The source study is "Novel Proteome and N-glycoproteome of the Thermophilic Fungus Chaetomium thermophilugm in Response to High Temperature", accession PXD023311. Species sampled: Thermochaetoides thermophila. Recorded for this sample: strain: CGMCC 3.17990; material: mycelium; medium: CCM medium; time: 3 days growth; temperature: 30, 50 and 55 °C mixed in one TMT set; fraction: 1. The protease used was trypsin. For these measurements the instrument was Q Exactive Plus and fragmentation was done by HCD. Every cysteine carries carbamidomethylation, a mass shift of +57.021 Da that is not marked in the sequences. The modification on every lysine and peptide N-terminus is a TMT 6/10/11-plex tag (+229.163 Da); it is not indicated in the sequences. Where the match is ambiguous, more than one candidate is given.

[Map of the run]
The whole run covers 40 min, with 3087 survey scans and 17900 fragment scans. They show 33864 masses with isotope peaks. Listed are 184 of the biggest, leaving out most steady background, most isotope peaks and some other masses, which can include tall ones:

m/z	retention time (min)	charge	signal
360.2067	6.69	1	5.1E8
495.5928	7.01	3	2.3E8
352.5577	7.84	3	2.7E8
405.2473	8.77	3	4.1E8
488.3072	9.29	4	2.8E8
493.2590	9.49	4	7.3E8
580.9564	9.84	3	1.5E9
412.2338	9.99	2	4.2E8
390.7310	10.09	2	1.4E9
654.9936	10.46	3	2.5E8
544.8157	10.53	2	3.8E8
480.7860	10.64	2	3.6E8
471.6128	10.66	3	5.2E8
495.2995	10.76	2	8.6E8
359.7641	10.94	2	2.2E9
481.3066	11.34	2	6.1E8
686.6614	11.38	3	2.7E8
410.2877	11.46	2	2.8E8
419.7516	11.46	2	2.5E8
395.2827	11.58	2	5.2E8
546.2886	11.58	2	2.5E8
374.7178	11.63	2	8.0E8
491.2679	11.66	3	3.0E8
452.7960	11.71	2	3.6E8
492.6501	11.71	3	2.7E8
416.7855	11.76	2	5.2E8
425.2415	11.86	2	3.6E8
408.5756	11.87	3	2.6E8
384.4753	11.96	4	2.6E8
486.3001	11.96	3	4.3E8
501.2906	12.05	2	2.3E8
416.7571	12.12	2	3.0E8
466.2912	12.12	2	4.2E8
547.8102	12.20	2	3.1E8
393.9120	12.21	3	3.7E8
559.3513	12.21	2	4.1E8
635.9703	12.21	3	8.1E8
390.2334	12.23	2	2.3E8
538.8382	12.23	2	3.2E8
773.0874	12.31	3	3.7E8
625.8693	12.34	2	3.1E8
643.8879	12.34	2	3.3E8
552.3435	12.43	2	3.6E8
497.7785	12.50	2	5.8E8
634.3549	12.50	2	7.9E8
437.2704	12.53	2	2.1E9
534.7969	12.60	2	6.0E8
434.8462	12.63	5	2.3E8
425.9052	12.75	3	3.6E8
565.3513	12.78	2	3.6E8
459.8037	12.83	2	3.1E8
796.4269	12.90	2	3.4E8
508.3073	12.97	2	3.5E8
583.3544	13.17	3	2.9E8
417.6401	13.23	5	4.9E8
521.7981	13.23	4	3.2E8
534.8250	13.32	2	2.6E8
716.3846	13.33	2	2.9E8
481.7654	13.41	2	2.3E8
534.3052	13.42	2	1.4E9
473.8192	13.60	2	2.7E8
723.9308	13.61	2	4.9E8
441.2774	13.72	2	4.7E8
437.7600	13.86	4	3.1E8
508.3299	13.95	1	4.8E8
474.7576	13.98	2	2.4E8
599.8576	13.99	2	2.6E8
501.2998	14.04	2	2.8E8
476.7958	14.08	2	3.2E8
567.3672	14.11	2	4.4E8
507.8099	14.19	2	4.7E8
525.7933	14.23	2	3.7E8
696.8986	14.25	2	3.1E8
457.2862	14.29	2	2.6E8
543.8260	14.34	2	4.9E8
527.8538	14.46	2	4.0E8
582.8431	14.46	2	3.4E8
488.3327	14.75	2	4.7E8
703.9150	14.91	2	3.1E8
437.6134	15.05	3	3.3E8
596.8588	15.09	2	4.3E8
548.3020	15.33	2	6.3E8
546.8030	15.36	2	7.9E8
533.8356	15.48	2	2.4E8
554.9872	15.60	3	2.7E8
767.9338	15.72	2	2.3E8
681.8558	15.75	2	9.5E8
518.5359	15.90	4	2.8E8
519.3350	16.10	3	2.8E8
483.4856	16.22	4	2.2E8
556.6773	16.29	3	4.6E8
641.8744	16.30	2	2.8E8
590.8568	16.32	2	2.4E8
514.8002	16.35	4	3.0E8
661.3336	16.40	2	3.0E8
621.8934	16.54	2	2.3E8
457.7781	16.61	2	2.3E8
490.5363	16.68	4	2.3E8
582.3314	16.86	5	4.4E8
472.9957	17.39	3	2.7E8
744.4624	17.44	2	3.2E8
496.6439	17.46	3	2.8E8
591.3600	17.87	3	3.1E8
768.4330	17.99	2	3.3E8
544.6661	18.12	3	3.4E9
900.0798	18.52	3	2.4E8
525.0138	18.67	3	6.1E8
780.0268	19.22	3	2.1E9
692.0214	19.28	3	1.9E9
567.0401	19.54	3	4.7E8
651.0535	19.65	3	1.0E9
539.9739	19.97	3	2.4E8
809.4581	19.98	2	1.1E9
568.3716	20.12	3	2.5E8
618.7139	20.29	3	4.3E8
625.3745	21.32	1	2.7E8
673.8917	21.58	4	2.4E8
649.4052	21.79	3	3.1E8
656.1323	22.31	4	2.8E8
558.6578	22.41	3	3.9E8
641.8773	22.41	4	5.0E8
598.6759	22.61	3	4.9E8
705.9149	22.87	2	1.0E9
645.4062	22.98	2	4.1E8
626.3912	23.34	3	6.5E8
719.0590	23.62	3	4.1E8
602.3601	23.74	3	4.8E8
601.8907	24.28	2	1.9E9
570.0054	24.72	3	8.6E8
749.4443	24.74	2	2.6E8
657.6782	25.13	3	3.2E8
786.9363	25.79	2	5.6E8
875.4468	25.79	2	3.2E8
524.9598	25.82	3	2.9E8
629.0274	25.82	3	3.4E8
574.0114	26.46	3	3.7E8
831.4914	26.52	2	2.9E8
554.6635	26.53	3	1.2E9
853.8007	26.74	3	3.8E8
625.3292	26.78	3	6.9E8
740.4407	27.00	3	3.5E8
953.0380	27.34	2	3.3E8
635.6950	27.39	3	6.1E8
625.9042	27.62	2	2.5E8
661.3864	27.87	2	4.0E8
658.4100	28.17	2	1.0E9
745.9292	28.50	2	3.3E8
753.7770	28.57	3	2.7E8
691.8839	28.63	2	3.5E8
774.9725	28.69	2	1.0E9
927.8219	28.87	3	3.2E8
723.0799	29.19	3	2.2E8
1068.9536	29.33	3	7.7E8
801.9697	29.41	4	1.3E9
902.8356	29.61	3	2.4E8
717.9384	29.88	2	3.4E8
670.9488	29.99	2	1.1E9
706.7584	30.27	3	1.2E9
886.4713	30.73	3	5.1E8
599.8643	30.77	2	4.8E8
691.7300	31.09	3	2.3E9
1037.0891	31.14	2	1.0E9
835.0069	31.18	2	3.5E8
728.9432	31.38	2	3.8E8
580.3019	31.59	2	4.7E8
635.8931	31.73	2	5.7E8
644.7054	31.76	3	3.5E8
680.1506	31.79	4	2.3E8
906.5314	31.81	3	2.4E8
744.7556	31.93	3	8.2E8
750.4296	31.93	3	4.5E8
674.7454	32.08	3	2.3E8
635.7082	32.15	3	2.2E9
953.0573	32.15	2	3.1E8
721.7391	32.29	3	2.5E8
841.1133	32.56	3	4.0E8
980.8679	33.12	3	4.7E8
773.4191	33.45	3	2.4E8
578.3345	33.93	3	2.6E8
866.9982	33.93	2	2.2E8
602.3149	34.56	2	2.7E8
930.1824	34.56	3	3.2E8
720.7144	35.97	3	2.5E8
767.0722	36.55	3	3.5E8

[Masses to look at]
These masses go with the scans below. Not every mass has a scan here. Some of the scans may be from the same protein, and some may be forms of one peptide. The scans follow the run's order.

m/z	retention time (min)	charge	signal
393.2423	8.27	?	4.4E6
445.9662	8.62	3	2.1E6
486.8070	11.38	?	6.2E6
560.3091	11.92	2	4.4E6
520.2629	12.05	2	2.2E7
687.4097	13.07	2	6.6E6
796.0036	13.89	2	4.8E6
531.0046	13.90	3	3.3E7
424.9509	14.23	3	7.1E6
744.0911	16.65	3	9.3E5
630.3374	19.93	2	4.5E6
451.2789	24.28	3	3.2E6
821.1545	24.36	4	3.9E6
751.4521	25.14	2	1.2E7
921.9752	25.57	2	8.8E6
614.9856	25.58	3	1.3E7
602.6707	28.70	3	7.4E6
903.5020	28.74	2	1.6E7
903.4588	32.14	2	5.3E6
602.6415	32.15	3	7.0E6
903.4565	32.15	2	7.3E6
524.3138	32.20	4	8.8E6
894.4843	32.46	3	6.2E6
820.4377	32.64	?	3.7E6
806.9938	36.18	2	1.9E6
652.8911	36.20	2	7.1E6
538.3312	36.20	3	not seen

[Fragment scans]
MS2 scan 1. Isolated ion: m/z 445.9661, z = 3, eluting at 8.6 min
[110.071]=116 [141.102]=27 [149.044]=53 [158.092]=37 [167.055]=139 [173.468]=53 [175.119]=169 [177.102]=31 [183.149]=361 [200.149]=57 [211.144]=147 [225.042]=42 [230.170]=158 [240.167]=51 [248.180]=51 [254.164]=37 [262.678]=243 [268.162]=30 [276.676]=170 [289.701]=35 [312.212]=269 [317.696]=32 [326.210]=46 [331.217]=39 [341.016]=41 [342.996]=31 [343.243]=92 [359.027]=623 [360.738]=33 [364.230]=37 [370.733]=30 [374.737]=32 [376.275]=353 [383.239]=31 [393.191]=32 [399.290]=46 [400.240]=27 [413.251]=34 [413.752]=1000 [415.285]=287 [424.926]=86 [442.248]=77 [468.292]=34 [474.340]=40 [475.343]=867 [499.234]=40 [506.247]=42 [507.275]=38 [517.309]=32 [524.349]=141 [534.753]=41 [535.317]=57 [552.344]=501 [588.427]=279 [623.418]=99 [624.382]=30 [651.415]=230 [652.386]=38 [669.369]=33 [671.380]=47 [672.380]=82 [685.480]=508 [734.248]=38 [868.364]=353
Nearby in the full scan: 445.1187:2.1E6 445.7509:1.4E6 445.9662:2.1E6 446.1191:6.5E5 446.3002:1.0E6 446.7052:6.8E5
Rank 1: no reliable match

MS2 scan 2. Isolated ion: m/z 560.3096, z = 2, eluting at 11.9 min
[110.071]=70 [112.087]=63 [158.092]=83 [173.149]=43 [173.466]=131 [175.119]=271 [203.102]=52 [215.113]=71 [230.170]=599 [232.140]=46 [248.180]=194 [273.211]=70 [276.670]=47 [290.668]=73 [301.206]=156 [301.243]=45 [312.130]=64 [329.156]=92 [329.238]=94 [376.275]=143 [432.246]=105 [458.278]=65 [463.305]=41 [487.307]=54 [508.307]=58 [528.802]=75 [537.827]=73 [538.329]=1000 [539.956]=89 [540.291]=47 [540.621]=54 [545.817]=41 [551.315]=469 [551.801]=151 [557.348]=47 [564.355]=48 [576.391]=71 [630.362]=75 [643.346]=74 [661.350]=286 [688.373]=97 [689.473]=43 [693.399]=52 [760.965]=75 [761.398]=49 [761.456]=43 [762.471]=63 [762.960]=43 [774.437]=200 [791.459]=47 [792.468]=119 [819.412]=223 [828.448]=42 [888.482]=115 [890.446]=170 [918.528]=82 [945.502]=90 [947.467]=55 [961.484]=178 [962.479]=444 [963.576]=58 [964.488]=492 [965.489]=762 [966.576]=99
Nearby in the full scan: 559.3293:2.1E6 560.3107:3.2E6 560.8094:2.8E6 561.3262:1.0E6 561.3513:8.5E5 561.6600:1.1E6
Rank 1: AMQTLNGR 99%
Explained peaks: 230.17 (cleaved tag) | 661.35 (b4) | 175.12 (y1) | 819.41 (y7) | 774.44 (b5) | 301.21 (b1) | 551.80 (prec-NH3(2+)) | 888.48 (b6) | 432.25 (b2) | 688.37 (y6) | 329.16 (y3-NH3) | 945.50 (b7) | 158.09 (y1-NH3) | 643.35 (b4-H2O) | 215.11 (y2-NH3) | 273.21 (a1) | 112.09 (immonium R-NH3) | 232.14 (y2)

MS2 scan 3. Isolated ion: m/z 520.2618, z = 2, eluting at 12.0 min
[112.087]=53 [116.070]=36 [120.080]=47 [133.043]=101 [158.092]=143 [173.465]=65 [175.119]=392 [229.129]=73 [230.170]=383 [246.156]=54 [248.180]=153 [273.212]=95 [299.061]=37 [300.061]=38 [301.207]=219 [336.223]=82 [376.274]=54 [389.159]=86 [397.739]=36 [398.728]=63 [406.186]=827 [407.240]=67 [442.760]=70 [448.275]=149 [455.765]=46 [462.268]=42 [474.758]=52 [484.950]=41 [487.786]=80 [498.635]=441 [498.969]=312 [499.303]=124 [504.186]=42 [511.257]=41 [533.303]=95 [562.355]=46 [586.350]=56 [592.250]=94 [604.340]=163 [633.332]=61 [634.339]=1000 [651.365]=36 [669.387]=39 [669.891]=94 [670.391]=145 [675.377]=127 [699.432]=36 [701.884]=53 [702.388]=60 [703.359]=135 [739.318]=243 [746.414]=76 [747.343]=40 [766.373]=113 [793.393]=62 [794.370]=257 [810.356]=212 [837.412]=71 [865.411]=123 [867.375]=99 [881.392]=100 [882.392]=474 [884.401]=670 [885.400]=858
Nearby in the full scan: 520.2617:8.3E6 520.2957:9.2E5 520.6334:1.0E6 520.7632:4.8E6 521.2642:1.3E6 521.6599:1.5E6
Rank 1: AFADCAR 98%
Explained peaks: 634.34 (b4) | 406.19 (y3) | 175.12 (y1) | 230.17 (cleaved tag) | 794.37 (b5) | 739.32 (y6) | 301.21 (b1) | 448.28 (b2) | 158.09 (y1-NH3) | 865.41 (b6) | 766.37 (a5) | 133.04 (immonium C(cam)) | 273.21 (a1) | 592.25 (y5) | 389.16 (y3-NH3) | 229.13 (y2-NH3) | 837.41 (a6) | 246.16 (y2) | 112.09 (immonium R-NH3) | 120.08 (immonium F) | 504.19 (y4-NH3) | 511.26 (prec-H2O(2+))

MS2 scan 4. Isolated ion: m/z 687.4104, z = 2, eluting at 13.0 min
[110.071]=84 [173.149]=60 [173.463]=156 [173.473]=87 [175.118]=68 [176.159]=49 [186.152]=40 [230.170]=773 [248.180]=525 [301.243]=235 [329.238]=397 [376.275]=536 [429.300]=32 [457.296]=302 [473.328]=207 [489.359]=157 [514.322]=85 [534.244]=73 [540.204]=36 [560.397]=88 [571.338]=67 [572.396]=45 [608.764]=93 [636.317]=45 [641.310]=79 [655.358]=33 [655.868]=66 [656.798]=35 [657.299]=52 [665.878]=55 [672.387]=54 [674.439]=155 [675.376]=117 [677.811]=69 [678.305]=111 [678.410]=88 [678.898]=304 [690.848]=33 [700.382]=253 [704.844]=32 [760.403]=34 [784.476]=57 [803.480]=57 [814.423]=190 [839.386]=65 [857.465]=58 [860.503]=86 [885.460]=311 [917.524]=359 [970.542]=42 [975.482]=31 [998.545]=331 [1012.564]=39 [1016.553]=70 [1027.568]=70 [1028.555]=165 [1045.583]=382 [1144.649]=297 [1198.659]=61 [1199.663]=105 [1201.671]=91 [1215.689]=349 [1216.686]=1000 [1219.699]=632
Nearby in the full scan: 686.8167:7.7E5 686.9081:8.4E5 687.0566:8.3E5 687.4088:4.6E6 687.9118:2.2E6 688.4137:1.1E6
Rank 1: VQGGENAIK 99%
Explained peaks: 230.17 (cleaved tag) | 376.28 (y1) | 329.24 (b1) | 1045.58 (y8) | 917.52 (y7) | 998.55 (b8) | 885.46 (b7) | 678.90 (prec-NH3(2+)) | 457.30 (b2) | 700.38 (b5) | 301.24 (a1) | 814.42 (b6) | 1028.56 (y8-NH3) | 489.36 (y2) | 674.44 (y4) | 560.40 (y3) | 678.41 (prec-H2O(2+)) | 860.50 (y6) | 514.32 (b3) | 1027.57 (y8-H2O) | 571.34 (b4) | 857.47 (a7) | 803.48 (y5) | 672.39 (a5) | 429.30 (a2)

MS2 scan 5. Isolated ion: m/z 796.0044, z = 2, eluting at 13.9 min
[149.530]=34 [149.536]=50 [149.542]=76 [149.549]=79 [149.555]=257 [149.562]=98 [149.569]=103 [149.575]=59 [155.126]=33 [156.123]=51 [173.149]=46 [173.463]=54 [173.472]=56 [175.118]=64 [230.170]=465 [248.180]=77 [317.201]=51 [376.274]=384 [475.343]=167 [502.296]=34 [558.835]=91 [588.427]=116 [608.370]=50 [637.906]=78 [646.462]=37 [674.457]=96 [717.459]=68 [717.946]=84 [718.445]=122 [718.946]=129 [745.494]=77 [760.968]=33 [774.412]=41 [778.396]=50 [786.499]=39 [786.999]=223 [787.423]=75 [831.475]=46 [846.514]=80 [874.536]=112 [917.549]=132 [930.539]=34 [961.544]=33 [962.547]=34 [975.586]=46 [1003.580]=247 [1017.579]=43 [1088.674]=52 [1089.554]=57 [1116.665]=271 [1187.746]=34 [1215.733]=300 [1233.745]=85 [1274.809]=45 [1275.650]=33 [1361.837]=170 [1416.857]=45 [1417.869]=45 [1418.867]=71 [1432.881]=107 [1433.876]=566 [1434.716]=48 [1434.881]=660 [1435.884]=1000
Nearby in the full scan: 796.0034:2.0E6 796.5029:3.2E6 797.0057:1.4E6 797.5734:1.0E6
Rank 1: SKAEEIVK 99%
Explained peaks: 230.17 (cleaved tag) | 376.27 (y1) | 1215.73 (b7) | 1116.67 (b6) | 1003.58 (b5) | 787.00 (prec-H2O(2+)) | 475.34 (y2) | 917.55 (y6) | 588.43 (y3) | 874.54 (b4) | 674.46 (b2) | 558.84 (b6(2+)) | 846.51 (y5) | 637.91 (y7(2+)) | 745.49 (b3) | 1088.67 (a6) | 317.20 (b1) | 608.37 (b7(2+)) | 975.59 (a5) | 1274.81 (y7) | 646.46 (a2) | 502.30 (b5(2+))
Looks chimeric with: SSVTVQVSPTSDR [z=2] - 175.12 (y1) | 831.48 (b6) | 930.54 (b7) | 1017.58 (b8) | 1089.55 (y10) | 1275.65 (y12)

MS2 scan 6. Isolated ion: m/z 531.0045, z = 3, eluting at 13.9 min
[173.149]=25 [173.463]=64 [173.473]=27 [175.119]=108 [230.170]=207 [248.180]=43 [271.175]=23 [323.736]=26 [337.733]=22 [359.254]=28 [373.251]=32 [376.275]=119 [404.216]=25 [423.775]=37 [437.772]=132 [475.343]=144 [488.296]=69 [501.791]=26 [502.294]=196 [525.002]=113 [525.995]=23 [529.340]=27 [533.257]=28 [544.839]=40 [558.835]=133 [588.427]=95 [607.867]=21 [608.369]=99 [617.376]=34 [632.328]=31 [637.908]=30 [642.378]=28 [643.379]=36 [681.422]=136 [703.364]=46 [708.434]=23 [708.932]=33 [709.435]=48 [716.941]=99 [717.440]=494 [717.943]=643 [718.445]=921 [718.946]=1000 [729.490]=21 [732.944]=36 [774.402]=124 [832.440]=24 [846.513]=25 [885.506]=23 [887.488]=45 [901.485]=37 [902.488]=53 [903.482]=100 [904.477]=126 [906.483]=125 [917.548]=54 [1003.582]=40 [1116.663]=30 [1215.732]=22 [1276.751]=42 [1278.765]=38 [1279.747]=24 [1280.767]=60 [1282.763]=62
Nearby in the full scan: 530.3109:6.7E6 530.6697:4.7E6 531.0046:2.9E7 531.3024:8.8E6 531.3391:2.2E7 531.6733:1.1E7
Same neutral mass as scan 5, in a different charge state and at about the same time. The peaks in common include scan 5's b7, b7(2+), y1, y2, y3, y5, y6 and y7(2+).
Rank 1: SKAEEIVK 99%
Explained peaks: 230.17 (cleaved tag) | 502.29 (b5(2+)) | 475.34 (y2) | 558.84 (b6(2+)) | 437.77 (b4(2+)) | 376.28 (y1) | 525.00 (prec-H2O(3+)) | 608.37 (b7(2+)) | 588.43 (y3) | 917.55 (y6) | 1003.58 (b5) | 373.25 (b3(2+)) | 637.91 (y7(2+)) | 1116.66 (b6) | 846.51 (y5) | 337.73 (b2(2+)) | 1215.73 (b7)

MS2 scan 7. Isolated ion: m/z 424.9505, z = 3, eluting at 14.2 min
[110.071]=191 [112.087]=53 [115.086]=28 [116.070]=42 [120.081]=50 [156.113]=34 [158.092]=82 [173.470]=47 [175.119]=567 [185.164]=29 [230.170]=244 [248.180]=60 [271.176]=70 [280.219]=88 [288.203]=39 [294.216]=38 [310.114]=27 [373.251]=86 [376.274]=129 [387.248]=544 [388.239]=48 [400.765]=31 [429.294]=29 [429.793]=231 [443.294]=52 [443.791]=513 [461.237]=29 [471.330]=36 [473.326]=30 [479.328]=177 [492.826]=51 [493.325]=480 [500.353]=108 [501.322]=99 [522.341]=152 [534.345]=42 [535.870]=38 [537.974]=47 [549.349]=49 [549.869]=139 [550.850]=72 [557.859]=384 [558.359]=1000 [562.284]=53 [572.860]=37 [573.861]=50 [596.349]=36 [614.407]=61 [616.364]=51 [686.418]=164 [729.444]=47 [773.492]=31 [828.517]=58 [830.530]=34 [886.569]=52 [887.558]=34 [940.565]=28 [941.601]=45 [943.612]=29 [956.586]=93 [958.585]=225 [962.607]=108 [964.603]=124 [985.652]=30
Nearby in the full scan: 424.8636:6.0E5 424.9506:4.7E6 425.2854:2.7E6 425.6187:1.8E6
Rank 1: KGEIVLR 95%
Explained peaks: 175.12 (y1) | 387.25 (b3(2+)) | 443.79 (b4(2+)) | 493.33 (b5(2+)) | 230.17 (cleaved tag) | 686.42 (y6) | 549.87 (b6(2+)) | 500.35 (y4) | 158.09 (y1-NH3) | 271.18 (y2-NH3) | 112.09 (immonium R-NH3) | 886.57 (b4) | 288.20 (y2) | 294.22 (b1(2+)) | 773.49 (b3) | 985.65 (b5)

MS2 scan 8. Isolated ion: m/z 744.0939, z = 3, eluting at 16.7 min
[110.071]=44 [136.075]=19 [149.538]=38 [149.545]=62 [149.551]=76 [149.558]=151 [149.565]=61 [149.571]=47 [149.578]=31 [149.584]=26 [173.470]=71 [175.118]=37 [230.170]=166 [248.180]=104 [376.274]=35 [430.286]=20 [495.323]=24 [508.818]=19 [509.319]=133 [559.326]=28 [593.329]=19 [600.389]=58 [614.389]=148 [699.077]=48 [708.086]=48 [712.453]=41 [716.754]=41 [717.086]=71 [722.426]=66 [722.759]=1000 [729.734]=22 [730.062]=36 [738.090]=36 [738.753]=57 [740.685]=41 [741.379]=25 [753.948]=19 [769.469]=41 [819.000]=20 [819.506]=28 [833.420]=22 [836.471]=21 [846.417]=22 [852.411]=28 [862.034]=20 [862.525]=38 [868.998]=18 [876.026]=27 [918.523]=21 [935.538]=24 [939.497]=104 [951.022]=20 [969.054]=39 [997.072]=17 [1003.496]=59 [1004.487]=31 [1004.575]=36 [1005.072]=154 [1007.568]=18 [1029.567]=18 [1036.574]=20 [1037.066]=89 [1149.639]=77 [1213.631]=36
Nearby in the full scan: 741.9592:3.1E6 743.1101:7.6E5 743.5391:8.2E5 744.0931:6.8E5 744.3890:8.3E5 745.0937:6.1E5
Rank 1: TVETKPLPVNVNM(ox)ASR 99%
Explained peaks: 722.76 (prec-CH4SO(3+)) | 230.17 (cleaved tag) | 614.39 (b7(2+)) | 509.32 (b5(2+)) | 939.50 (y9-CH4SO) | 1149.64 (y11-CH4SO) | 1003.50 (y9) | 712.45 (b9(2+)) | 769.47 (b10(2+)) | 175.12 (y1) | 1213.63 (y11) | 738.09 (prec-H2O(3+)) | 819.51 (b11(2+) M+1) | 559.33 (b3) | 876.03 (b12(2+)) | 836.47 (y13(2+)) | 819.00 (b11(2+)) | 430.29 (b2)

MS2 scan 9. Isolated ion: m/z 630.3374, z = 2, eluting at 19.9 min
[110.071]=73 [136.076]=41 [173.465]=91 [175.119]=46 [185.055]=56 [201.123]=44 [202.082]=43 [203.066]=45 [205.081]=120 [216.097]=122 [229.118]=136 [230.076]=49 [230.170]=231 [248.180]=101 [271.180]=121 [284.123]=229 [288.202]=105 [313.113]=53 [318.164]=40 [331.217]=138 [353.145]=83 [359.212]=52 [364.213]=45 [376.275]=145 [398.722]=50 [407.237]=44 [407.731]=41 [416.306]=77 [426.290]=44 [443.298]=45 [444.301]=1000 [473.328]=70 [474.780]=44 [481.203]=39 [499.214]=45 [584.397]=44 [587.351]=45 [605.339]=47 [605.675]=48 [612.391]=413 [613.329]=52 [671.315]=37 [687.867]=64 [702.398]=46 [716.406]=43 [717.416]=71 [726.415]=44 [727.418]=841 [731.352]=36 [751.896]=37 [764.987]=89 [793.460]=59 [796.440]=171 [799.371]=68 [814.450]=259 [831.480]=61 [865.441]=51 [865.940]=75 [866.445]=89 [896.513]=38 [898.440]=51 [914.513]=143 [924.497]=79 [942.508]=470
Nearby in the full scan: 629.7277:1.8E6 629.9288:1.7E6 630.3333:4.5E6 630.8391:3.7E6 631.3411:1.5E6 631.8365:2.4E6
Rank 1: TIPADSQLDA 98%
Explained peaks: 444.30 (b2) | 727.42 (b5) | 942.51 (b7) | 612.39 (b4) | 814.45 (b6) | 230.17 (cleaved tag) | 284.12 (PAD internal) | 796.44 (b6-H2O) | 914.51 (a7) | 331.22 (b1) | 229.12 (LD internal) | 216.10 (SQ internal) | 205.08 (y2) | 924.50 (b7-H2O) | 416.31 (a2) | 185.06 (DS-H2O internal) | 203.07 (DS internal) | 499.21 (PADSQ internal) | 584.40 (a4) | 201.12 (LD-CO internal) | 426.29 (b2-H2O) | 318.16 (y3)

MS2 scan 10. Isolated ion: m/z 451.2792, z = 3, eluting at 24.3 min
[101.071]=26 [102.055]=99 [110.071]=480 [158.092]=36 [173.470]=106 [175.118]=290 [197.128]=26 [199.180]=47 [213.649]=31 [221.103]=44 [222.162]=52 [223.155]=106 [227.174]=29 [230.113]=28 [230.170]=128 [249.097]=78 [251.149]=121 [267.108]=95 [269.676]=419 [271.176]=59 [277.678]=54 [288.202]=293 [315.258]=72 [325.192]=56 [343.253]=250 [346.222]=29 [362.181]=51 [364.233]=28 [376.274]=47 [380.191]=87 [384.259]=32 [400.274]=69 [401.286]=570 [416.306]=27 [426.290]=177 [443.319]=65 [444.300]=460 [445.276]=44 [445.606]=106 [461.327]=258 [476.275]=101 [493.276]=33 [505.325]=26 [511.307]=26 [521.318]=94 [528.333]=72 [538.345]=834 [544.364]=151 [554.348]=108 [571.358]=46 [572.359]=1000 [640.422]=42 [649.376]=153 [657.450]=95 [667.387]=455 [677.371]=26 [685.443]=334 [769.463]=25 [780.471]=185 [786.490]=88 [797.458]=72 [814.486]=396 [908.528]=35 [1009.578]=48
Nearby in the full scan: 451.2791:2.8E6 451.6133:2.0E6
Rank 1: LTQLEHIIR 99%
Explained peaks: 572.36 (b3) | 538.35 (y4) | 401.29 (y3) | 110.07 (immonium H) | 444.30 (b2) | 667.39 (y5) | 269.68 (y4(2+)) | 814.49 (b5) | 685.44 (b4) | 288.20 (y2) | 175.12 (y1) | 343.25 (b1) | 780.47 (y6) | 426.29 (b2-H2O) | 649.38 (y5-H2O) | 544.36 (a3) | 230.17 (cleaved tag) | 251.15 (HI internal) | 554.35 (b3-H2O) | 223.16 (HI-CO internal) | 445.61 (prec-NH3(3+)) | 476.28 (b6(2+)) | 102.06 (immonium E) | 657.45 (a4) | 267.11 (EH internal) | 521.32 (y4-NH3) | 786.49 (a5) | 380.19 (LEH internal) | 249.10 (EH-H2O internal) | 315.26 (a1) | 797.46 (b5-NH3) | 271.18 (y2-NH3) | 325.19 (y5-H2O(2+)) | 362.18 (LEH-H2O internal) | 1009.58 (y8) | 199.18 (II-CO internal) | 445.28 (prec-H2O(3+)) | 158.09 (y1-NH3) | 908.53 (y7) | 493.28 (LEHI internal) | 384.26 (y3-NH3) | 227.17 (II internal) | 364.23 (HII internal) | 230.11 (TQ internal) | 416.31 (a2) | 101.07 (immonium Q)

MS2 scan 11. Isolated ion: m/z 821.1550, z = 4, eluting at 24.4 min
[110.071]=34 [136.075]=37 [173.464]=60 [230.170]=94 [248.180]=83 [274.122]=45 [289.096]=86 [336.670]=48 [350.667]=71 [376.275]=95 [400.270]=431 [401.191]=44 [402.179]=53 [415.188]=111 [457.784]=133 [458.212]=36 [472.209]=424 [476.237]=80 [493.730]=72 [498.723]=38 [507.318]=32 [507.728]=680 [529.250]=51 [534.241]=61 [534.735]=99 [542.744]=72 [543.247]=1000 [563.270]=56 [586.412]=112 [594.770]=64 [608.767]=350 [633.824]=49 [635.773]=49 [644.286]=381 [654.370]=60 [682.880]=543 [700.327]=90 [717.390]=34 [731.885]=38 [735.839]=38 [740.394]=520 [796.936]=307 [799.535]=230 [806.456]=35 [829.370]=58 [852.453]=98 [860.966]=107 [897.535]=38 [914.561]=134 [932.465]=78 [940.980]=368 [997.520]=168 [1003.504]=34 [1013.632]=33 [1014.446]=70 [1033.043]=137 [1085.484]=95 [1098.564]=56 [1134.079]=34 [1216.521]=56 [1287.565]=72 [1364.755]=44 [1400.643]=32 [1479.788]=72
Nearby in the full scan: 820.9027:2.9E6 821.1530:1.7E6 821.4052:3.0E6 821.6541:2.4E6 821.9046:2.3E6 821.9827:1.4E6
Rank 1: MDSHENAAMAICQLNGYMVN(deam)GRPLK selected as M+2 90%
Explained peaks: 543.25 (b8(2+)) | 507.73 (b7(2+)) | 682.88 (y10(2+)) | 400.27 (y5(2+)) | 472.21 (b6(2+)) | 644.29 (b10(2+)) | 608.77 (b9(2+)) | 799.54 (y5) | 914.56 (y6) | 457.78 (y6(2+)) | 586.41 (y3) | 415.19 (b5(2+)) | 534.74 (b8-NH3(2+)) | 376.28 (y1) | 1085.48 (b8) | 230.17 (cleaved tag) | 700.33 (b4) | 289.10 (CQ internal) | 476.24 (b2) | 1287.57 (b10) | 350.67 (b4(2+)) | 1014.45 (b7) | 534.24 (b8-H2O(2+)) | 654.37 (y9(2+)) | 829.37 (b5) | 563.27 (b3) | 1216.52 (b9) | 402.18 (ICQ internal) | 635.77 (b10-NH3(2+)) | 274.12 (IC internal) | 1364.76 (y10) | 897.54 (y6-NH3) | 498.72 (b7-H2O(2+)) | 136.08 (immonium Y) | 110.07 (immonium H) | 1013.63 (y7) | 507.32 (y7(2+)) | 1400.64 (b11)

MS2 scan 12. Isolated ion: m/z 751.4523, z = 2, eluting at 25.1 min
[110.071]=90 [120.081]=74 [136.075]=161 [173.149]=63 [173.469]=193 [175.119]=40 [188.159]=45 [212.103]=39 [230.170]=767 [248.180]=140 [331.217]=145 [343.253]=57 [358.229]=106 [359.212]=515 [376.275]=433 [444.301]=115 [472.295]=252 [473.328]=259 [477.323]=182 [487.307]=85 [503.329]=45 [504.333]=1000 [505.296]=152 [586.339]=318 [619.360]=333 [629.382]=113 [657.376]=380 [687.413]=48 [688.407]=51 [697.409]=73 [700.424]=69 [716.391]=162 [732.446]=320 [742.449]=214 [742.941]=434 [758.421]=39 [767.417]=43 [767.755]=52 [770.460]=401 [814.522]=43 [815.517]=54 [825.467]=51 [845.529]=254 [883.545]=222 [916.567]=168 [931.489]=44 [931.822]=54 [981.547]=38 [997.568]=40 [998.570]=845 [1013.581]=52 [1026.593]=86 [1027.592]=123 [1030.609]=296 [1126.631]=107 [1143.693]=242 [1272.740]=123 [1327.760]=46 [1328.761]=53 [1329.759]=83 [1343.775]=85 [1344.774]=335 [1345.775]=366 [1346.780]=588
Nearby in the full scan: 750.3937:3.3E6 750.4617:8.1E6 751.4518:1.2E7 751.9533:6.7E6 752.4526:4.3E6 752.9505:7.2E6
Rank 1: EINALLDQK 99%
Explained peaks: 504.33 (y2) | 998.57 (b7) | 230.17 (cleaved tag) | 359.21 (b1) | 742.94 (prec-NH3(2+)) | 376.28 (y1) | 770.46 (b5) | 657.38 (b4) | 619.36 (y3) | 732.45 (y4) | 586.34 (b3) | 1030.61 (y7) | 845.53 (y5) | 472.30 (b2) | 1143.69 (y8) | 883.55 (b6) | 742.45 (prec-H2O(2+)) | 916.57 (y6) | 331.22 (a1) | 444.30 (a2) | 629.38 (a4) | 1126.63 (b8) | 487.31 (y2-NH3) | 1013.58 (y7-NH3) | 981.55 (b7-NH3)

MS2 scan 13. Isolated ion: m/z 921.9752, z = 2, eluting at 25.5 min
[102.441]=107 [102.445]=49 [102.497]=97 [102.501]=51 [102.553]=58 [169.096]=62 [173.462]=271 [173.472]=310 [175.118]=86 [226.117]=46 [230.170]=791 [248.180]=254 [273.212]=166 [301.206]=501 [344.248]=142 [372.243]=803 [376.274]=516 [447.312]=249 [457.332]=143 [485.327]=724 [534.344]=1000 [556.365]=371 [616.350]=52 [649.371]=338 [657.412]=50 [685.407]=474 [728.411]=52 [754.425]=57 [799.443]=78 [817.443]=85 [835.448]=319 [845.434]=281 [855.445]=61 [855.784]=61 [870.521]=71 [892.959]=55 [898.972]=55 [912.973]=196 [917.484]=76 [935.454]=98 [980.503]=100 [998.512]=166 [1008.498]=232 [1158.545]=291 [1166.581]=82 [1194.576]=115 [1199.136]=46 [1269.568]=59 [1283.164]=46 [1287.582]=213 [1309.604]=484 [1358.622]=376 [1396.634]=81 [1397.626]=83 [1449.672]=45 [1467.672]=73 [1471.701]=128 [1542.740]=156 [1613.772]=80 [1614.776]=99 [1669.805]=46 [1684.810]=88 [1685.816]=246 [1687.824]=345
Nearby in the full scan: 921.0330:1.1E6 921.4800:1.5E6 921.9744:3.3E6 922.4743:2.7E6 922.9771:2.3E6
Rank 1: AAIAECYWDSAK 99%
Explained peaks: 534.34 (y3) | 372.24 (b2) | 230.17 (cleaved tag) | 485.33 (b3) | 376.27 (y1) | 301.21 (b1) | 1309.60 (b9) | 685.41 (b5) | 1358.62 (y9) | 556.37 (b4) | 649.37 (y4) | 835.45 (y5) | 1158.55 (y7) | 845.43 (b6) | 447.31 (y2) | 1008.50 (b7) | 1287.58 (y8) | 912.97 (prec-H2O(2+)) | 998.51 (y6) | 273.21 (a1) | 1542.74 (y11) | 457.33 (a3) | 344.25 (a2) | 1471.70 (y10) | 1194.58 (b8) | 980.50 (y6-H2O) | 817.44 (y5-H2O) | 1397.63 (b10 M+1) | 1166.58 (a8) | 1396.63 (b10) | 1467.67 (b11) | 1269.57 (y8-H2O) | 657.41 (a5) | 1449.67 (b11-H2O)

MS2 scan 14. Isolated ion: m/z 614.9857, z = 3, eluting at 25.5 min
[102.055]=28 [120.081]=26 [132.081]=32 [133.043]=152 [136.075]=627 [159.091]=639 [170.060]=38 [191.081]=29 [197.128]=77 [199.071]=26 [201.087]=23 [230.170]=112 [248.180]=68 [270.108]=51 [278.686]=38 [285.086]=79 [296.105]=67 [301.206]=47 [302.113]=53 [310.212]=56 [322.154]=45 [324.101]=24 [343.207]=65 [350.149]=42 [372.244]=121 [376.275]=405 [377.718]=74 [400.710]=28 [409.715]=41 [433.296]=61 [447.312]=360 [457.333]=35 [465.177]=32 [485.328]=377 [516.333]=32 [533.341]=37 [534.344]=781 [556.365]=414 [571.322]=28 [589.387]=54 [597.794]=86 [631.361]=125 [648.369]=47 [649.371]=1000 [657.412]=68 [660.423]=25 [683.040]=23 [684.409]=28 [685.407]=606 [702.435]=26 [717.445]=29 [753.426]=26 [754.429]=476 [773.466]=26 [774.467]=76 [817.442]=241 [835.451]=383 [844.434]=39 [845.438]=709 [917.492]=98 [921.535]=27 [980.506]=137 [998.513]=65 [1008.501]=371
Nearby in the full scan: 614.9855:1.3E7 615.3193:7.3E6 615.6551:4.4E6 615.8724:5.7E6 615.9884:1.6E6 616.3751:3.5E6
Same neutral mass as scan 13, at another charge and at about the same time. Recurring here: scan 13's b6, b7, y1, y2, y3, y4, y5 and y6.
Rank 1: AAIAECYWDSAK 99%
Explained peaks: 649.37 (y4) | 534.34 (y3) | 845.44 (b6) | 159.09 (immonium W) | 136.08 (immonium Y) | 685.41 (b5) | 556.37 (b4) | 376.28 (y1) | 835.45 (y5) | 485.33 (b3) | 1008.50 (b7) | 447.31 (y2) | 817.44 (y5-H2O) | 133.04 (immonium C(cam)) | 980.51 (y6-H2O) | 631.36 (y4-H2O) | 372.24 (b2) | 230.17 (cleaved tag) | 657.41 (a5) | 296.11 (CY-CO internal) | 998.51 (y6) | 302.11 (WD internal) | 301.21 (b1) | 322.15 (YW-CO internal) | 350.15 (YW internal) | 409.72 (y5-NH3(2+)) | 457.33 (a3) | 516.33 (y3-H2O) | 465.18 (YWD internal) | 102.06 (immonium E) | 324.10 (CY internal) | 201.09 (AE internal)

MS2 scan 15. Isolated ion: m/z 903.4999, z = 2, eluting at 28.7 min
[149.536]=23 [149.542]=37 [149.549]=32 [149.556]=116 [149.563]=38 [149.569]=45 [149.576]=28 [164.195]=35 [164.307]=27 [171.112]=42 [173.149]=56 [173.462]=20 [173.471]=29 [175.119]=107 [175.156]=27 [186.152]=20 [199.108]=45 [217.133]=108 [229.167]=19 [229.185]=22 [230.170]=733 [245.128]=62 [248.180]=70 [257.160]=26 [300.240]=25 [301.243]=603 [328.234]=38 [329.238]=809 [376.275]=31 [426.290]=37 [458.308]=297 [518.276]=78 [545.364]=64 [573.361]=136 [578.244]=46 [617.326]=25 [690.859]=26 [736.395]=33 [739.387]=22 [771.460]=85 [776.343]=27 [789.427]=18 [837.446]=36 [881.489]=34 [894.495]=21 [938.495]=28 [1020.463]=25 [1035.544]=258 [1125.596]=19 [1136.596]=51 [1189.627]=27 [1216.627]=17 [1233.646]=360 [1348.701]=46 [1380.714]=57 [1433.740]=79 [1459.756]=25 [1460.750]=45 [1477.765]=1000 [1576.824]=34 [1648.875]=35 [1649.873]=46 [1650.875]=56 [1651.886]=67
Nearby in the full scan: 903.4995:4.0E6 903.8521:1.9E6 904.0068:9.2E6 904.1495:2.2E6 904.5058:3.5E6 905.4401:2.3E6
Rank 1: VPFPTPTTYDAIVR 99%
Explained peaks: 1477.77 (y13) | 329.24 (b1) | 230.17 (cleaved tag) | 301.24 (a1) | 1233.65 (y11) | 458.31 (y4) | 1035.54 (y9) | 573.36 (b3) | 217.13 (PF-CO internal) | 175.12 (y1) | 771.46 (b5) | 518.28 (y9(2+)) | 545.36 (a3) | 245.13 (PF internal) | 1380.71 (y12) | 1136.60 (y10) | 1348.70 (b10) | 578.24 (PTTYD internal) | 1460.75 (y13-NH3) | 199.11 (PT internal) | 171.11 (PT-CO internal) | 426.29 (b2) | 837.45 (y7) | 736.40 (y6) | 938.50 (y8) | 690.86 (y12(2+)) | 257.16 (y2-NH3) | 1459.76 (y13-H2O) | 617.33 (y11(2+)) | 739.39 (y13(2+)) | 894.50 (prec-H2O(2+)) | 1216.63 (y11-NH3)

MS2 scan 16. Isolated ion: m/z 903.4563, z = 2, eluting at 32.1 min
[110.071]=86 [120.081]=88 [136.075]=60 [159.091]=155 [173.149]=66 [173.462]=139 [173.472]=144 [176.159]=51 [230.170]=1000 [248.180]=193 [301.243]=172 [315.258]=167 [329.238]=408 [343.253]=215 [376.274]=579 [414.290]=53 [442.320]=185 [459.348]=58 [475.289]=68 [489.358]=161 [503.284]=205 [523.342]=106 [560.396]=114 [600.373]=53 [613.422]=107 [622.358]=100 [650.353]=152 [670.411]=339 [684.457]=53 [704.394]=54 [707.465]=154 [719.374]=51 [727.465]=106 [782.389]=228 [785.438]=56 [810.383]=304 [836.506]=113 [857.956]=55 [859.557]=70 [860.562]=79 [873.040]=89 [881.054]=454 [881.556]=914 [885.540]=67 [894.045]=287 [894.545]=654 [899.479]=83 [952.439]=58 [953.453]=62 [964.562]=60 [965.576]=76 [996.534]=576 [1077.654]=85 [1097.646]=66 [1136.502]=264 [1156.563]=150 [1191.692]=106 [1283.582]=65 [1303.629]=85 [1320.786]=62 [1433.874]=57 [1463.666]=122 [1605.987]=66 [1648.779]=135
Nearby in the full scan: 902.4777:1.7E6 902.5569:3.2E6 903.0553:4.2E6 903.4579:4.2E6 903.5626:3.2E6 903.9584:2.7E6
Rank 1: LCFCPGGDFFK 99%
Explained peaks: 230.17 (cleaved tag) | 376.27 (y1) | 996.53 (y7) | 670.41 (y3) | 810.38 (b4) | 1136.50 (b8) | 782.39 (a4) | 343.25 (b1) | 503.28 (b2) | 315.26 (a1) | 650.35 (b3) | 1156.56 (y8) | 1463.67 (y10) | 523.34 (y2) | 622.36 (a3) | 120.08 (immonium F) | 1303.63 (y9) | 899.48 (y6) | 475.29 (a2) | 1283.58 (b9) | 785.44 (y4)

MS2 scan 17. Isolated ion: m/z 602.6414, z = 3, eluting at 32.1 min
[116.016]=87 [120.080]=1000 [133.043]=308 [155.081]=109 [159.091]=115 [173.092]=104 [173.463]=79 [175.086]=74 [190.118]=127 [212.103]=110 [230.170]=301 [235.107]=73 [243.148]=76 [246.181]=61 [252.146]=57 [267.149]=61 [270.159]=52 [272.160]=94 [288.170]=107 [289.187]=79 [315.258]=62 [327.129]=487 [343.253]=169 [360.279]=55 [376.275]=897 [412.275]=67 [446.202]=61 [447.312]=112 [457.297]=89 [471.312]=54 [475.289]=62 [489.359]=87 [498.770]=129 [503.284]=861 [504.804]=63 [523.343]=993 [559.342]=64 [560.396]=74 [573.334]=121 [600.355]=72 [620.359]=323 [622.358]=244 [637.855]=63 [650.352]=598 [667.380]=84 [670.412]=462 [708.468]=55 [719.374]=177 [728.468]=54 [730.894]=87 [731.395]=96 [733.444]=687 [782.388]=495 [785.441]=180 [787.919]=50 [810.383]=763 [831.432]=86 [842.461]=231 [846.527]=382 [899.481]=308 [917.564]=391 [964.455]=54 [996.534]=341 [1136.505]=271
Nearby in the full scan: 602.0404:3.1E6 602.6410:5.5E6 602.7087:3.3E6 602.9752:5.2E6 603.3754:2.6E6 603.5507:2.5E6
The same neutral mass as scan 16, at another charge and at about the same time. The peaks in common include that scan's b4, b8, y1, y2, y3, y4, y6 and y7.
Rank 1: LCFCPGGDFFK 99%
Explained peaks: 120.08 (immonium F) | 523.34 (y2) | 376.28 (y1) | 503.28 (b2) | 810.38 (b4) | 650.35 (b3) | 782.39 (a4) | 327.13 (PGGD internal) | 670.41 (y3) | 996.53 (y7) | 899.48 (y6) | 133.04 (immonium C(cam)) | 230.17 (cleaved tag) | 1136.51 (b8) | 622.36 (a3) | 842.46 (y5) | 785.44 (y4) | 343.25 (b1) | 498.77 (y7(2+)) | 212.10 (PGG internal) | 155.08 (PG internal) | 475.29 (a2) | 315.26 (a1) | 964.46 (b6)

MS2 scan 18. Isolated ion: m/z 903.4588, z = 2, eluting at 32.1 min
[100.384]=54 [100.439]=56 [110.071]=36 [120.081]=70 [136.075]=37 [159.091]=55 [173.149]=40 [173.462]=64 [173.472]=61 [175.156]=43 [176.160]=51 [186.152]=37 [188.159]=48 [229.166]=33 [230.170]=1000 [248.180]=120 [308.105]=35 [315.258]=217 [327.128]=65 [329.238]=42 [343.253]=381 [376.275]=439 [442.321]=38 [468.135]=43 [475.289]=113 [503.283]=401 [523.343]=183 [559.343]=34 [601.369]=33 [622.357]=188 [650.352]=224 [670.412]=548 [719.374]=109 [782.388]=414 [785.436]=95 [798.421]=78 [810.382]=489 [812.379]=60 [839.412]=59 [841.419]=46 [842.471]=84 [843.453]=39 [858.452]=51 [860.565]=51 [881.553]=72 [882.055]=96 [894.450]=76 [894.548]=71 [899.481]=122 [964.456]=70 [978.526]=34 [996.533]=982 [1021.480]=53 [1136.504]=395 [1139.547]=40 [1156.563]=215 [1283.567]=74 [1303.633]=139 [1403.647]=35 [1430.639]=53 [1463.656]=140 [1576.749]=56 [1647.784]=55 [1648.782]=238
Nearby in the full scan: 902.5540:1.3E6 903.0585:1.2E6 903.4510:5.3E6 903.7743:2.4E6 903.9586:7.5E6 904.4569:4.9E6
Same neutral mass as scan 17, at another charge and at about the same time. Shared peaks include that scan's b6, b8, y1, y2, y3, y4, y6 and y7.
Rank 1: LCFCPGGDFFK 99%
Explained peaks: 230.17 (cleaved tag) | 996.53 (y7) | 670.41 (y3) | 810.38 (b4) | 376.28 (y1) | 782.39 (a4) | 503.28 (b2) | 1136.50 (b8) | 343.25 (b1) | 650.35 (b3) | 315.26 (a1) | 1156.56 (y8) | 622.36 (a3) | 523.34 (y2) | 1463.66 (y10) | 1303.63 (y9) | 899.48 (y6) | 475.29 (a2) | 785.44 (y4) | 894.45 (prec-H2O(2+)) | 1283.57 (b9) | 964.46 (b6) | 120.08 (immonium F) | 327.13 (PGGD internal) | 1430.64 (b10) | 1021.48 (b7) | 468.14 (CFC internal) | 1139.55 (y8-NH3) | 308.11 (CF internal) | 978.53 (y7-H2O)

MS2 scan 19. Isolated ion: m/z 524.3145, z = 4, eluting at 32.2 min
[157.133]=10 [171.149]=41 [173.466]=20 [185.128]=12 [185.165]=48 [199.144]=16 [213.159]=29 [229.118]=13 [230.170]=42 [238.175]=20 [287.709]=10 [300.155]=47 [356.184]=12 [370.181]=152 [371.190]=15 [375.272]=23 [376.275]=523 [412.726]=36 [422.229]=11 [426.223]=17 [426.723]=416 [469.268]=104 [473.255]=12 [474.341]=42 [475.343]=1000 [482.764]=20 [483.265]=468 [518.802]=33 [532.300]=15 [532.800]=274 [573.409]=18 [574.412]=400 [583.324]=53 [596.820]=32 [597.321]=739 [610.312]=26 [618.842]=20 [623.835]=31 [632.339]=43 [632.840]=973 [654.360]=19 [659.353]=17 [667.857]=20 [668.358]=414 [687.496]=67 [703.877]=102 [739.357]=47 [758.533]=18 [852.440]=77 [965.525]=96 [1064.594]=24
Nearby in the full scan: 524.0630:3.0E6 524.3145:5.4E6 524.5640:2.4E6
Rank 1: no reliable match
Several fragments fit a peptide of similar m/z: NEHELIVEAAALVVK [z=4] - 376.28 (y1) | 473.26 (b2) | 475.34 (y2) | 574.41 (y3) | 610.31 (b3) | 687.50 (y4) | 739.36 (b4) | 758.53 (y5) | 852.44 (b5) | 965.53 (b6) | 1064.59 (b7)

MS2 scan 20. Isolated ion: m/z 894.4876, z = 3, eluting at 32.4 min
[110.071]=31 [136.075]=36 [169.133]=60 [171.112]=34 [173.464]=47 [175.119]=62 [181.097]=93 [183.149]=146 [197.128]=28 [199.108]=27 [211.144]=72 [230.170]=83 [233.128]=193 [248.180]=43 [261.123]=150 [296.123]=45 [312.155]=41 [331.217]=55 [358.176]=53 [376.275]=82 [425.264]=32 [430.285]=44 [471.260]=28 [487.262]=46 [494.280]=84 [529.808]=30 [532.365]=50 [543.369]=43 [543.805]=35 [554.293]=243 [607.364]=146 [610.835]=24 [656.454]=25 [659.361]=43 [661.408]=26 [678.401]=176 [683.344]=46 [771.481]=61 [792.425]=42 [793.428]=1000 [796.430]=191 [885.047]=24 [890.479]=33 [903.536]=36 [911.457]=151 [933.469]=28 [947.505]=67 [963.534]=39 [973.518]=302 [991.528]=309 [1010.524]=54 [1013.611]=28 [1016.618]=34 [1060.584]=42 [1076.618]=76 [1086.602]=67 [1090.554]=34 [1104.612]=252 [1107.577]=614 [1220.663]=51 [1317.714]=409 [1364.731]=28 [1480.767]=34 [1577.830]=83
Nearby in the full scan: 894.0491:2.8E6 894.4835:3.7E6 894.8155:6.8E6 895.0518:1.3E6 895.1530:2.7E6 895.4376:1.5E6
Rank 1: TYIADPTLPYPLPVDLEELHR 90%
Explained peaks: 793.43 (b5) | 1107.58 (y9) | 1317.71 (y11) | 991.53 (b7) | 973.52 (b7-H2O) | 1104.61 (b8) | 554.29 (y9(2+)) | 233.13 (PY-CO internal) | 796.43 (y6) | 678.40 (b4) | 911.46 (y7) | 261.12 (PY internal) | 607.36 (b3) | 183.15 (LP-CO internal) | 181.10 (PT-H2O internal) | 494.28 (b2) | 230.17 (cleaved tag) | 1577.83 (y13) | 1076.62 (a8) | 211.14 (LP internal) | 1086.60 (b8-H2O) | 175.12 (y1) | 169.13 (PV-CO internal) | 331.22 (b1) | 1010.52 (y8) | 358.18 (PYP internal) | 1220.66 (y10) | 683.34 (y5) | 659.36 (y11(2+)) | 312.16 (PVD internal) | 963.53 (a7) | 136.08 (immonium Y) | 1480.77 (y12) | 171.11 (PT-CO internal) | 1090.55 (y9-NH3) | 890.48 (b6) | 425.26 (y3) | 110.07 (immonium H) | 1364.73 (b10) | 197.13 (PV internal) | 471.26 (LPYP internal) | 199.11 (PT internal) | 610.84 (y10(2+))
Looks chimeric with: TVILDIEIEGVK [z=2] - 376.28 (y1) | 430.29 (b2) | 532.37 (y3) | 543.37 (b3) | 656.45 (b4) | 661.41 (y4) | 771.48 (b5) | 903.54 (y6) | 1013.61 (b7) | 1016.62 (y7)

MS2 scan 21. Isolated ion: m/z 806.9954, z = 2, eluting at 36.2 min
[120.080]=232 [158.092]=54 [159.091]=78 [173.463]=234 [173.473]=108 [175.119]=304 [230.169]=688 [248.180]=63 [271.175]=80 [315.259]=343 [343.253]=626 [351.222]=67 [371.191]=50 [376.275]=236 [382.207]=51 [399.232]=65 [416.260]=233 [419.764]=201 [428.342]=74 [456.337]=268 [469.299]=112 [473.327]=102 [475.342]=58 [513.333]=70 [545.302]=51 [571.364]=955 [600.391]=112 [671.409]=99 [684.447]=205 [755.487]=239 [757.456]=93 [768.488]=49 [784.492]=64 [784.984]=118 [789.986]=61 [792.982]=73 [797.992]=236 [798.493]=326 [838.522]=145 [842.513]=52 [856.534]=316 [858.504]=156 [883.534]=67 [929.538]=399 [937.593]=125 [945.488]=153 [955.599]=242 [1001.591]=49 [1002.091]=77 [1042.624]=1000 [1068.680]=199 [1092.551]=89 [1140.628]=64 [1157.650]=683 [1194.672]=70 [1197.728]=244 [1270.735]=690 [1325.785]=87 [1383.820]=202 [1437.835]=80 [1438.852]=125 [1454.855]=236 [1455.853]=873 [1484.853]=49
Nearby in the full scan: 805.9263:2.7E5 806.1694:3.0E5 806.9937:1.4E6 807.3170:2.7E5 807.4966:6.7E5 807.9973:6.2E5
Rank 1: LIDIATVIEQIR 99%
Explained peaks: 1042.62 (y9) | 571.36 (b3) | 1270.74 (y11) | 230.17 (cleaved tag) | 1157.65 (y10) | 343.25 (b1) | 929.54 (y8) | 315.26 (a1) | 798.49 (prec-H2O(2+) M+1) | 856.53 (b6) | 175.12 (y1) | 456.34 (b2) | 1197.73 (b9) | 955.60 (b7) | 755.49 (b5) | 797.99 (prec-H2O(2+)) | 416.26 (y3) | 684.45 (b4) | 1068.68 (b8) | 858.50 (y7) | 838.52 (b6-H2O) | 937.59 (b7-H2O) | 757.46 (y6) | 1325.79 (b10) | 271.18 (y2-NH3) | 428.34 (a2) | 399.23 (y3-NH3) | 1140.63 (y10-NH3) | 158.09 (y1-NH3) | 545.30 (y4) | 371.19 (IEQ internal)

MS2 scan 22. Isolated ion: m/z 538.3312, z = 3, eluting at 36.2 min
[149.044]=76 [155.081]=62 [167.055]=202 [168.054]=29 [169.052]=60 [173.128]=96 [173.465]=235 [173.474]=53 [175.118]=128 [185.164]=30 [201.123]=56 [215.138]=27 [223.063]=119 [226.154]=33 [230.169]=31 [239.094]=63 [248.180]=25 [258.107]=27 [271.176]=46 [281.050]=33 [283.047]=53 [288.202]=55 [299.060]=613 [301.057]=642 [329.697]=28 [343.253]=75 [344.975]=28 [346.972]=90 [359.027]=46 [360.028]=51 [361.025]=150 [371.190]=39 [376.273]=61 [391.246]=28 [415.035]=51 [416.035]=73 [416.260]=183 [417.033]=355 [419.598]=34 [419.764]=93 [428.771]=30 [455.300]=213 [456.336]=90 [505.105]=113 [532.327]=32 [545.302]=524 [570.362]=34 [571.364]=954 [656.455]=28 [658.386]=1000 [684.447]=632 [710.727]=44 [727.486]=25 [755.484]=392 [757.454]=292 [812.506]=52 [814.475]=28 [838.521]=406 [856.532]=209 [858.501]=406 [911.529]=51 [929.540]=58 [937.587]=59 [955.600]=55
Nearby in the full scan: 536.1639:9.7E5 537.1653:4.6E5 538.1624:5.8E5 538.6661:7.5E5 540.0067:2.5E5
Same neutral mass as scan 21, in a different charge state and at about the same time. Recurring here: scan 21's b6, b7, y1, y3, y4, y6, y7 and y8.
Rank 1: LIDIATVIEQIR 99%
Explained peaks: 658.39 (y5) | 571.36 (b3) | 684.45 (b4) | 545.30 (y4) | 858.50 (y7) | 838.52 (b6-H2O) | 755.48 (b5) | 757.45 (y6) | 856.53 (b6) | 416.26 (y3) | 175.12 (y1) | 173.13 (TV-CO internal) | 456.34 (b2) | 343.25 (b1) | 937.59 (b7-H2O) | 929.54 (y8) | 201.12 (TV internal) | 955.60 (b7) | 288.20 (y2) | 911.53 (y8-H2O) | 271.18 (y2-NH3) | 371.19 (IEQ internal) | 532.33 (prec-H2O(3+)) | 230.17 (cleaved tag) | 329.70 (y5(2+)) | 656.46 (a4) | 258.11 (EQ internal) | 727.49 (a5)

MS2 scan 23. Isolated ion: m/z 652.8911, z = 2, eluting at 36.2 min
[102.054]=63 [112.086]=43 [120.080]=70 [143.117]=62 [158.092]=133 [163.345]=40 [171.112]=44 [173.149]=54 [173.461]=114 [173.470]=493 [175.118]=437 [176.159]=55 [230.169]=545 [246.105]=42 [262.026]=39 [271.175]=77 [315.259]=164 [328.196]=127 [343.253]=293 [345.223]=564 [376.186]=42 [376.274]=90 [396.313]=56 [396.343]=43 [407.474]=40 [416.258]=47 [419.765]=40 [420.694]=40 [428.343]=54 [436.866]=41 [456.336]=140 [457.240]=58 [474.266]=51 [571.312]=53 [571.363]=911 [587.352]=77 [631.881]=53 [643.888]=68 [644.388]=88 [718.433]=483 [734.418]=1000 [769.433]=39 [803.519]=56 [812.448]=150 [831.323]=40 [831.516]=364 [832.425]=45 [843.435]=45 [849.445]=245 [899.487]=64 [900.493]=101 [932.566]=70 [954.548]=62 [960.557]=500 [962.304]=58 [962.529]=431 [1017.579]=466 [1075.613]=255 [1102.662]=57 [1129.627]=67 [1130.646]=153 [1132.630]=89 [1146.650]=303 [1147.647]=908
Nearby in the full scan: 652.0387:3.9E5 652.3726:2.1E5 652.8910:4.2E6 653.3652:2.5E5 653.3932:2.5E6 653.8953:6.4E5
Rank 1: LLDFLEGLR 99%
Explained peaks: 734.42 (y6) | 571.36 (b3) | 345.22 (y3) | 230.17 (cleaved tag) | 960.56 (b6) | 718.43 (b4) | 1017.58 (b7) | 175.12 (y1) | 962.53 (y8) | 831.52 (b5) | 343.25 (b1) | 849.45 (y7) | 315.26 (a1) | 456.34 (b2) | 158.09 (y1-NH3) | 328.20 (y3-NH3) | 644.39 (prec-H2O(2+) M+1) | 271.18 (y2-NH3) | 587.35 (y5) | 932.57 (a6) | 120.08 (immonium F) | 643.89 (prec-H2O(2+)) | 102.05 (immonium E) | 143.12 (GL-CO internal) | 457.24 (y4-NH3) | 803.52 (a5) | 428.34 (a2) | 474.27 (y4) | 832.43 (y7-NH3) | 171.11 (GL internal) | 112.09 (immonium R-NH3) | 376.19 (LDF internal)

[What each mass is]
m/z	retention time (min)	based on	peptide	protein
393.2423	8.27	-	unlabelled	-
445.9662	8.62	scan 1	unlabelled	-
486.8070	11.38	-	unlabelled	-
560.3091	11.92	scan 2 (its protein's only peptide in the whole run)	AMQTLNGR	Putative polyadenylated RNA protein (G0SFK3) (rests on one peptide)
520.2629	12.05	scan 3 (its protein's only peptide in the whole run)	AFADCAR	COX assembly mitochondrial protein (G0SF29) (rests on one peptide)
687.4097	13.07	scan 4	VQGGENAIK	RNA splicing factor (Pad-1)-like protein (G0RYJ9)
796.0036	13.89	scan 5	SKAEEIVK	cprA
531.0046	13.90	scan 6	SKAEEIVK	cprA
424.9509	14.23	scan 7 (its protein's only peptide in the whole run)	KGEIVLR	MoaB/Mog domain-containing protein (G0S6E0) (rests on one peptide)
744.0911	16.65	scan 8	TVETKPLPVNVNM(ox)ASR	RNA splicing factor (Pad-1)-like protein (G0RYJ9)
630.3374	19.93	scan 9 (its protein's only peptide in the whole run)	TIPADSQLDA	UDP-N-acetylglucosamine diphosphorylase (G0SCW5) (rests on one peptide)
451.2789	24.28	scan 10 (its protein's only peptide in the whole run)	LTQLEHIIR	DNA topoisomerase 2 (G0S8N4) (rests on one peptide)
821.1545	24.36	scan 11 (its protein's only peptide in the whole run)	MDSHENAAMAICQLNGYMVN(deam)GRPLK selected as M+2	Putative polyadenylated RNA protein (G0SFK3) (rests on one peptide)
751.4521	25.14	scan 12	EINALLDQK	cprA
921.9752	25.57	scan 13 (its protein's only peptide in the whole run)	AAIAECYWDSAK	Coenzyme A synthetase-like protein (G0SEG5) (rests on one peptide)
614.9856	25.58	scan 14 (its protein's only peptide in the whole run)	AAIAECYWDSAK	Coenzyme A synthetase-like protein (G0SEG5) (rests on one peptide)
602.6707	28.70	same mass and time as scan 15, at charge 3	VPFPTPTTYDAIVR	cprA
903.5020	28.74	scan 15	VPFPTPTTYDAIVR	cprA
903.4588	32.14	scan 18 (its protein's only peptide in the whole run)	LCFCPGGDFFK	Monooxygenase-like protein (G0SHZ9) (rests on one peptide)
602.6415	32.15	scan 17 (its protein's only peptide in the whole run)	LCFCPGGDFFK	Monooxygenase-like protein (G0SHZ9) (rests on one peptide)
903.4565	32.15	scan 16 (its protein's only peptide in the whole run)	LCFCPGGDFFK	Monooxygenase-like protein (G0SHZ9) (rests on one peptide)
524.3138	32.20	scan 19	unlabelled	-
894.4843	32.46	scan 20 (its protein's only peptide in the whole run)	TYIADPTLPYPLPVDLEELHR	Methyltransferase domain-containing protein (G0SH32) (rests on one peptide)
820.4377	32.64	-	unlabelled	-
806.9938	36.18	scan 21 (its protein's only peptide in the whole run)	LIDIATVIEQIR	E3 ubiquitin-protein ligase (G0SC93) (rests on one peptide)
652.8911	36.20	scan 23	LLDFLEGLR	Mediator of RNA polymerase II transcription subunit 14 (G0SCL5)
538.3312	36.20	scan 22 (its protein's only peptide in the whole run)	LIDIATVIEQIR	E3 ubiquitin-protein ligase (G0SC93) (rests on one peptide)

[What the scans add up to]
- Scans 2 and 11: 2 peptides of Putative polyadenylated RNA protein (CTHT_0071140, G0SFK3, Chaetomium thermophilum). These scans cover residues 149-156 and 351-375 of its 485 residues.
- Scans 4 and 8: 2 peptides of RNA splicing factor (Pad-1)-like protein (CTHT_0006960, G0RYJ9, Chaetomium thermophilum). These scans cover residues 494-509 and 554-562 of its 594 residues.
- Scans 5, 6, 12 and 15: 3 peptides of NADPH--cytochrome P450 reductase (cprA, G0S5R5, Chaetomium thermophilum). These scans cover residues 468-481, 745-753 and 786-793 of its 806 residues.